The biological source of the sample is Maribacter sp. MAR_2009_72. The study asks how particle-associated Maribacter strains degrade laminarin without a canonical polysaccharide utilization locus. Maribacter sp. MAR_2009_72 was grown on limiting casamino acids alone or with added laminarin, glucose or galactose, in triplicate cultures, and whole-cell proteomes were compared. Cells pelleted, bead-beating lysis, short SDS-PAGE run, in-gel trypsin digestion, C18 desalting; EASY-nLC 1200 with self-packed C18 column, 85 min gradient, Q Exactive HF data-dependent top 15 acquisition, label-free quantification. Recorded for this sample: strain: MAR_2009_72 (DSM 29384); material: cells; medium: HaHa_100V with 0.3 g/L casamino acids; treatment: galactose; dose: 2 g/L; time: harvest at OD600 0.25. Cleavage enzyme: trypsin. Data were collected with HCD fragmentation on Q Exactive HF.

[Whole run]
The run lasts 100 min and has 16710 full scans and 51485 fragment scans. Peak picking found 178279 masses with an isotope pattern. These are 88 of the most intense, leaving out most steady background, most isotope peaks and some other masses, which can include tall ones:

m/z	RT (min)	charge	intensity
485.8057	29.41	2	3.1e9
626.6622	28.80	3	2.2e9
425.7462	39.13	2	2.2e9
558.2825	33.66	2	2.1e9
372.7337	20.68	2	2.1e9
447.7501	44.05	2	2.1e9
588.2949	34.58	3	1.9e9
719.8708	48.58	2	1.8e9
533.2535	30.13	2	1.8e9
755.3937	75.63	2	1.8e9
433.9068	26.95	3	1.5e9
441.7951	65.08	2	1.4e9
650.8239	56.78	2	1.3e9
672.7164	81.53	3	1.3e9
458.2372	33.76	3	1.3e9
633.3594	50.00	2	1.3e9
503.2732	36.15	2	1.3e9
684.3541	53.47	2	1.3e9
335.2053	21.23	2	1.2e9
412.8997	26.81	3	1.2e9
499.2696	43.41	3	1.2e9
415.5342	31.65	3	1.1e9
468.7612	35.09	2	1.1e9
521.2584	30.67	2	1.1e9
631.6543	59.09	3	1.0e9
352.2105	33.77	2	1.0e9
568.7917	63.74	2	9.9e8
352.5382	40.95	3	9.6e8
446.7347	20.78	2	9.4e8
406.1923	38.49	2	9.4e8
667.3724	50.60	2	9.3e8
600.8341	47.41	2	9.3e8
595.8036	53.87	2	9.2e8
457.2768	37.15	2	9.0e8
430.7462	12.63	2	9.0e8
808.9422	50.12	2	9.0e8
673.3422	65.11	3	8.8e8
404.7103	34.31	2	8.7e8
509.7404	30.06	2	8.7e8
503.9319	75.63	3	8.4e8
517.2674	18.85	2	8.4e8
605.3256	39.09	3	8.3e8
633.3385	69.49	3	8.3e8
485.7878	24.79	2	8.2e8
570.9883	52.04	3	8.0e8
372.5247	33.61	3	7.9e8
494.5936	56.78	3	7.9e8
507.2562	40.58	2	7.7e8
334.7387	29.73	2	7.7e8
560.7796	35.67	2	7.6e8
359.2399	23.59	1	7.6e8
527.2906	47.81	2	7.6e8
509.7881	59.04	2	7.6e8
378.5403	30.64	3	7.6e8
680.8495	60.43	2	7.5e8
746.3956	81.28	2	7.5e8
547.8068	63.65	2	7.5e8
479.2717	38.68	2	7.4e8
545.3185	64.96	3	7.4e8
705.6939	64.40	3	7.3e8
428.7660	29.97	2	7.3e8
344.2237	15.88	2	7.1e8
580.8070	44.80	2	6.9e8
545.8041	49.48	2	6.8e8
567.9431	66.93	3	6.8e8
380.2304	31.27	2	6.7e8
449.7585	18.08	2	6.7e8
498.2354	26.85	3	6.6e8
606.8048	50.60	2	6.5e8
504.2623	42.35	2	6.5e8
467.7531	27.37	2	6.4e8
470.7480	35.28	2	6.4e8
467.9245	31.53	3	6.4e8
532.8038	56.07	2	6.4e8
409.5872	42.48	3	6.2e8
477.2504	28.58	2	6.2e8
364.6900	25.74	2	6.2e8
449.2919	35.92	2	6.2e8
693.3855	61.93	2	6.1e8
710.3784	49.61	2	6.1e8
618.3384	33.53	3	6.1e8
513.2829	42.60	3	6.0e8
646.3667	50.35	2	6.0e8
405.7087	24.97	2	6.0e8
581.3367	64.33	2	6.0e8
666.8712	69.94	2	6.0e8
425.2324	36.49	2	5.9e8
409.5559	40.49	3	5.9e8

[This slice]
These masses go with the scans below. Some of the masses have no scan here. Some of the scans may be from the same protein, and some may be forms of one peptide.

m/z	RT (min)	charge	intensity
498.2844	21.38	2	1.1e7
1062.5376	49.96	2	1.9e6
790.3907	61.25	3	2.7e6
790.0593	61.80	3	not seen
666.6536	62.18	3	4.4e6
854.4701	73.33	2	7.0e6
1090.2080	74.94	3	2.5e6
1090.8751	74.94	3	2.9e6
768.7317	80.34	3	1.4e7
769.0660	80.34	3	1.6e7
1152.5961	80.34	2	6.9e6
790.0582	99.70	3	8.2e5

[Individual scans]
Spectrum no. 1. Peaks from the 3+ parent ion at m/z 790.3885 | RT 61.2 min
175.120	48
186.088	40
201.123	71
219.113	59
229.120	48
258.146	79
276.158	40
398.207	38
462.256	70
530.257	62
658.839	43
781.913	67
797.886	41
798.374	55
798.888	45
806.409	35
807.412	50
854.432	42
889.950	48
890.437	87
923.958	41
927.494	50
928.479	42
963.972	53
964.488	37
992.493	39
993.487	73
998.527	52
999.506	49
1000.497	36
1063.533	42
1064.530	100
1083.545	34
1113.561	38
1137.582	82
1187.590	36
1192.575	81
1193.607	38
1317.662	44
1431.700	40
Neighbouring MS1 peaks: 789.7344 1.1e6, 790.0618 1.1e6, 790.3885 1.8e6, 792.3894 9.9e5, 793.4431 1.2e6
Assignment: TGVNAFALYDGFN[+0.9840]AHQTVSVEK (confidence 0.55); alternatively TGVNAFALYDGFNAHQTVSVEK isolated at M+1 (confidence 0.10); alternatively TGVNAFALYDGFNAHQ[+0.9840]TVSVEK (confidence 0.05)
Fragment annotation for the leading candidate:
258.146  b3+
276.158  y2+
462.256  y4+
798.374  y14++
890.437  y16++
927.494  y8+
963.972  y17++
998.527  y9+
1113.561  y10+
1317.662  y12+

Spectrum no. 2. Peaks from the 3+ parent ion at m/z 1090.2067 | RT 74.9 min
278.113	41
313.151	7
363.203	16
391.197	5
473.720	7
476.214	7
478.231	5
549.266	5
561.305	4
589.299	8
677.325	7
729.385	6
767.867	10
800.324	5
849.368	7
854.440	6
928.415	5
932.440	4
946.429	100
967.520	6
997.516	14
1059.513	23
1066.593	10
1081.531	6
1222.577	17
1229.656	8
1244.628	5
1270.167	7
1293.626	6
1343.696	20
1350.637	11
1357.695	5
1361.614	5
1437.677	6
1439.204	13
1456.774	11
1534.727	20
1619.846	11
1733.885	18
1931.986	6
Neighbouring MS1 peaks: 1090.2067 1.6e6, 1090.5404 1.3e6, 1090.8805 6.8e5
Assignment: GYGLPGSDLRLDLVYNPSGAYLPGDQAAMEK isolated at M+1 (confidence 0.99)
Fragment annotation:
278.113  b3+
313.151  PSGA internal
363.203  a4+
391.197  b4+
473.720  y9++
476.214  PSGAY internal
478.231  y4+
549.266  y5+
589.299  PSGAYL internal
677.325  y6+
767.867  y15++
849.368  y8+
928.415  y9-H2O+
946.429  y9+
1059.513  y10+
1222.577  y11+
1244.628  b12+
1293.626  y12+
1350.637  y13+
1357.695  b13+
1437.677  y14+
1439.204  y27++
1456.774  b14+
1534.727  y15+
1619.846  b15+
1733.885  b16+

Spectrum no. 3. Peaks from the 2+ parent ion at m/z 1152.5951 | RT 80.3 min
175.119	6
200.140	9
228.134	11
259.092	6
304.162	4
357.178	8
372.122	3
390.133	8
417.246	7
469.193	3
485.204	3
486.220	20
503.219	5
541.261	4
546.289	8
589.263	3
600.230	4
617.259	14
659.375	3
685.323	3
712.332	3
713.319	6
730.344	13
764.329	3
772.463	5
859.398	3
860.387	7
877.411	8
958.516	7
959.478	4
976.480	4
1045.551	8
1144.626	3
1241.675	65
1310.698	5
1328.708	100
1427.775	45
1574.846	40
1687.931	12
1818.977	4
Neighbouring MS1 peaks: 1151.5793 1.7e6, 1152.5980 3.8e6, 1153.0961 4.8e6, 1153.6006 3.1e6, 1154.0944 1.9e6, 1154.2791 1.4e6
Assignment: NIEEMLFVSPVSGELIEIER (confidence 0.99)
Fragment annotation:
175.119  y1+
200.140  a2+
228.134  b2+
259.092  EE internal
304.162  y2+
357.178  b3+
372.122  EEM-H2O internal
390.133  EEM internal
417.246  y3+
469.193  b4-NH3+
486.220  b4+
503.219  IEEM internal
546.289  y4+
589.263  a5+
600.230  b5-NH3+
617.259  b5+
659.375  y5+
712.332  b6-H2O+
713.319  b6-NH3+
730.344  b6+
772.463  y6+
859.398  b7-H2O+
860.387  b7-NH3+
877.411  b7+
958.516  y8+
976.480  b8+
1045.551  y9+
1144.626  y10+
1241.675  y11+
1310.698  y12-H2O+
1328.708  y12+
1427.775  y13+
1574.846  y14+
1687.931  y15+
1818.977  y16+

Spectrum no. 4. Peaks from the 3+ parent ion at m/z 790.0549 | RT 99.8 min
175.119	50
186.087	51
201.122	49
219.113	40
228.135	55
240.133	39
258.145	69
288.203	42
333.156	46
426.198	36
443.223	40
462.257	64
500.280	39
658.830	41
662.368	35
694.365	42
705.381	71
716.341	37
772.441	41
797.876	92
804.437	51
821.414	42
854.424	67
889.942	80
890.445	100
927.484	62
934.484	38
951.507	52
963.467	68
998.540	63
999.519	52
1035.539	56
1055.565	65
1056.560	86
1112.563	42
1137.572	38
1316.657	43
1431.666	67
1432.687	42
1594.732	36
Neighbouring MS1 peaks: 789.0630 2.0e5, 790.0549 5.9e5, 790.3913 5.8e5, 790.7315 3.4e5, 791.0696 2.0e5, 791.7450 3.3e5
Assignment: TGVNAFALYDGFNAHQTVSVEK (confidence 0.99)
Fragment annotation:
186.087  NA internal
201.122  TV internal
219.113  AF internal
240.133  b3-H2O+
258.145  b3+
333.156  NAF internal
426.198  b5-NH3+
443.223  b5+
462.257  y4+
658.830  y12++
662.368  y6+
716.341  y13++
797.876  y14++
854.424  y15++
889.942  y16++
890.445  y16++ 13C
927.484  y8+
963.467  y17++
998.540  y9+
1112.563  y10+
1316.657  y12+
1431.666  y13+
1594.732  y14+

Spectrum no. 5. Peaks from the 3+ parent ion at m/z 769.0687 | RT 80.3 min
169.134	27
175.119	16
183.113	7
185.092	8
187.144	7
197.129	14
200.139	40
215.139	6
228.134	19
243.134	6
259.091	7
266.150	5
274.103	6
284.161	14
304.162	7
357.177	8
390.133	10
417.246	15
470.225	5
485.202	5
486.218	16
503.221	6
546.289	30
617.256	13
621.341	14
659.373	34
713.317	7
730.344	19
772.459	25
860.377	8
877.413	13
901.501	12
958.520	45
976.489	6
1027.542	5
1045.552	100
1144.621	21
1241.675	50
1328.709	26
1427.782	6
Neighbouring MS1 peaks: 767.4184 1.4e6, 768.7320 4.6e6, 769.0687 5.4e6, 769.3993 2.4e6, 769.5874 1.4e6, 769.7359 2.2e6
Assignment: NIEEMLFVSPVSGELIEIER isolated at M+1 (confidence 0.99)
Fragment annotation:
169.134  PV-CO internal
175.119  y1+
185.092  SP internal
197.129  PV internal
200.139  a2+
215.139  IE-CO internal
228.134  b2+
243.134  IE internal
259.091  EE internal
266.150  VSP-H2O internal
274.103  SGE internal
284.161  VSP internal
304.162  y2+
357.177  b3+
390.133  EEM internal
417.246  y3+
470.225  PVSGE internal
486.218  b4+
503.221  IEEM internal
546.289  y4+
617.256  b5+
621.341  y11++
659.373  y5+
713.317  b6-NH3+
730.344  b6+
772.459  y6+
877.413  b7+
901.501  y7+
958.520  y8+
976.489  b8+
1027.542  y9-H2O+
1045.552  y9+
1144.621  y10+
1241.675  y11+
1328.709  y12+
1427.782  y13+

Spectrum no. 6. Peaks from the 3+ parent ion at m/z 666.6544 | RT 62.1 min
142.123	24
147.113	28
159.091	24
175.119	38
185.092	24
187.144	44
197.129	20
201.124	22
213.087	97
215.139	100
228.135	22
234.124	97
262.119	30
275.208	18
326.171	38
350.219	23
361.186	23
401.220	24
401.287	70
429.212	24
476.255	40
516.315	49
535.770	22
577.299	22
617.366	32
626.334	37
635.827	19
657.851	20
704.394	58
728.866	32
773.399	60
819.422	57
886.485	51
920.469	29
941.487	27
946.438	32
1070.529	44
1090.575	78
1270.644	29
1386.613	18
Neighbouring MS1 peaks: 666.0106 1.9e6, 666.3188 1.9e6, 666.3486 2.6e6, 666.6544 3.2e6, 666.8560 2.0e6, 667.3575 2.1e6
Assignment: not identified

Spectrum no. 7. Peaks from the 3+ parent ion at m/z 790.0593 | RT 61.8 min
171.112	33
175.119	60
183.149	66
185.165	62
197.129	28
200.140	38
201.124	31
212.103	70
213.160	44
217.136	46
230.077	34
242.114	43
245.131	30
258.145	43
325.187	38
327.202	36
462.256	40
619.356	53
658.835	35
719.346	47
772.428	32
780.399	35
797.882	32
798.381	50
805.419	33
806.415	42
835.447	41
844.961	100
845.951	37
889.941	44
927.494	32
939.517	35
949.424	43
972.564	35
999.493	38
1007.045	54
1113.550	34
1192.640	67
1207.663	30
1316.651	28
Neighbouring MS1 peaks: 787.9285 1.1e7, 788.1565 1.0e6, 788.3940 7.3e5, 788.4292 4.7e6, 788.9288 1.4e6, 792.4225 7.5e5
Same precursor as scan 4, but 38 min earlier. The peaks in common include scan 4's b3+, y4+, y8+, y12+, y12++, y14++ and y16++.
Assignment: TGVNAFALYDGFNAHQTVSVEK (confidence 0.90)
Fragment annotation:
258.145  b3+
462.256  y4+
658.835  y12++
772.428  y7-H2O+
797.882  y14++
798.381  y14++ 13C
889.941  y16++
927.494  y8+
1316.651  y12+

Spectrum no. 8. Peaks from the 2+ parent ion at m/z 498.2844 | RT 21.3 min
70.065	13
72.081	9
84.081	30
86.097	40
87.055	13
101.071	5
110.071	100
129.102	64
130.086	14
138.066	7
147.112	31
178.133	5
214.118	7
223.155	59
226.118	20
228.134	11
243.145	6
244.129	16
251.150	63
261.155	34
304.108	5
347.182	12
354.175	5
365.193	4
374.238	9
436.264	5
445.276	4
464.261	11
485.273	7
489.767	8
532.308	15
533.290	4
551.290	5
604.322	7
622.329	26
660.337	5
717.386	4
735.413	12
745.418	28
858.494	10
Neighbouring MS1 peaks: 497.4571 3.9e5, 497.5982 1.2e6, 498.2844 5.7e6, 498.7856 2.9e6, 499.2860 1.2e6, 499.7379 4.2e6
Assignment: HLNVSALNK (confidence 0.99)
Fragment annotation:
72.081  imm. V
84.081  imm. K-NH3
86.097  imm. L/I
87.055  imm. N
110.071  imm. H
129.102  y1-H2O+
130.086  y1-NH3+
147.112  y1+
214.118  NV internal
223.155  a2+
228.134  LN internal
243.145  y2-H2O+
244.129  y2-NH3+
251.150  b2+
261.155  y2+
347.182  b3-H2O+
365.193  b3+
374.238  y3+
436.264  a4+
445.276  y4+
464.261  b4+
489.767  p-NH3++
532.308  y5+
551.290  b5+
604.322  b6-H2O+
622.329  b6+
735.413  b7+
745.418  y7+
858.494  y8+

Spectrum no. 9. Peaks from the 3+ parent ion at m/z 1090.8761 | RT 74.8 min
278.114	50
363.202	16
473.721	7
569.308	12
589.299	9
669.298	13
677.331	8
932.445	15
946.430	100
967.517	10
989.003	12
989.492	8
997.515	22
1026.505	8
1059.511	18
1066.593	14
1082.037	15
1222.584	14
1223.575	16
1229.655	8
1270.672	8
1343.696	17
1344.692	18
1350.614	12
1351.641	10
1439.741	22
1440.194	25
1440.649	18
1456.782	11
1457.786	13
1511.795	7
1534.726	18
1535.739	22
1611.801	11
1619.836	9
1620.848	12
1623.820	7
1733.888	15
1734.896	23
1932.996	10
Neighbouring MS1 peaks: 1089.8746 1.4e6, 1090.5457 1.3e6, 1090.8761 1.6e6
Assignment: GYGLPGSDLRLDLVYNPSGAYLPGDQAAMEK isolated at M+3 (confidence 0.90)
Fragment annotation:
278.114  b3+
473.721  y9++
589.299  PSGAYL internal
677.331  y6+
946.430  y9+
1059.511  y10+
1222.584  y11+
1439.741  b14-NH3+
1456.782  b14+
1457.786  b14+ 13C
1534.726  y15+
1535.739  y15+ 13C
1619.836  b15+
1620.848  b15+ 13C
1733.888  b16+
1734.896  b16+ 13C

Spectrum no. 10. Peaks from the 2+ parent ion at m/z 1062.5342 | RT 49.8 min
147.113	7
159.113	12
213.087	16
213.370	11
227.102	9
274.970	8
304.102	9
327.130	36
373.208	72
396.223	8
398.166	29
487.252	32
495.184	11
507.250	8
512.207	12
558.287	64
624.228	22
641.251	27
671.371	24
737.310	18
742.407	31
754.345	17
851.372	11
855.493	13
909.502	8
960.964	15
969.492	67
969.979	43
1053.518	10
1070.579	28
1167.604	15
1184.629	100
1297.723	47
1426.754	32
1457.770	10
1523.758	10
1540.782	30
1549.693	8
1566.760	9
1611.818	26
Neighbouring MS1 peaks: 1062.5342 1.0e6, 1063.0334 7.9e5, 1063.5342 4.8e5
Assignment: SVPDNANEINTNLAIANPEK (confidence 0.99)
Fragment annotation:
147.113  y1+
159.113  a2+
213.087  PD internal
227.102  PE internal
327.130  PDN internal
373.208  y3+
396.223  IANP internal
398.166  PDNA internal
487.252  y4+
512.207  PDNAN internal
558.287  y5+
641.251  PDNANE internal
671.371  y6+
742.407  y7+
855.493  y8+
960.964  y18-NH3++
969.492  y18++
1053.518  p-H2O++
1070.579  y10+
1167.604  y11-NH3+
1184.629  y11+
1297.723  y12+
1426.754  y13+
1523.758  y14-NH3+
1540.782  y14+
1566.760  b15+
1611.818  y15+

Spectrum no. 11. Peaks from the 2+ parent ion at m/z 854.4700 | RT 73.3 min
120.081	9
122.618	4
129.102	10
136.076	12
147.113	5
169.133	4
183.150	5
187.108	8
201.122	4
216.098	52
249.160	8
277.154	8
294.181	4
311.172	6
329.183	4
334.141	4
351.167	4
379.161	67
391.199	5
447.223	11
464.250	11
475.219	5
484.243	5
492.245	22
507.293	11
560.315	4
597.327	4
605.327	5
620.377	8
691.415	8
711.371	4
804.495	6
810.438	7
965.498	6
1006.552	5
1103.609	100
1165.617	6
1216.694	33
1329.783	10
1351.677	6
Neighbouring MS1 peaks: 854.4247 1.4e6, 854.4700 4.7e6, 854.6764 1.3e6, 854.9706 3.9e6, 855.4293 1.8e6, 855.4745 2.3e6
Assignment: TNYILPSDIALGGVFK (confidence 0.99)
Fragment annotation:
120.081  imm. F
129.102  y1-H2O+
136.076  imm. Y
147.113  y1+
216.098  b2+
277.154  y2-NH3+
294.181  y2+
351.167  a3+
379.161  b3+
391.199  NYI internal
464.250  a4+
475.219  b4-NH3+
484.243  PSDIA internal
492.245  b4+
507.293  y5+
597.327  PSDIAL internal
605.327  b5+
620.377  y6+
691.415  y7+
804.495  y8+
1006.552  y10+
1103.609  y11+
1216.694  y12+
1329.783  y13+

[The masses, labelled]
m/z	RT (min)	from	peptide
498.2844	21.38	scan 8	HLNVSALNK
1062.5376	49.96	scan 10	SVPDNANEINTNLAIANPEK
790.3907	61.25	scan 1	TGVNAFALYDGFN[+0.9840]AHQTVSVEK (uncertain)
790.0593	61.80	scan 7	TGVNAFALYDGFNAHQTVSVEK
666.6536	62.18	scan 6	unassigned
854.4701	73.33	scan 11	TNYILPSDIALGGVFK
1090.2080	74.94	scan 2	GYGLPGSDLRLDLVYNPSGAYLPGDQAAMEK isolated at M+1
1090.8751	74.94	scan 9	GYGLPGSDLRLDLVYNPSGAYLPGDQAAMEK isolated at M+3
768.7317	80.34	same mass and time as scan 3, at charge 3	NIEEMLFVSPVSGELIEIER
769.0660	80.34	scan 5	NIEEMLFVSPVSGELIEIER isolated at M+1
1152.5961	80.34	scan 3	NIEEMLFVSPVSGELIEIER
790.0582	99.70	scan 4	TGVNAFALYDGFNAHQTVSVEK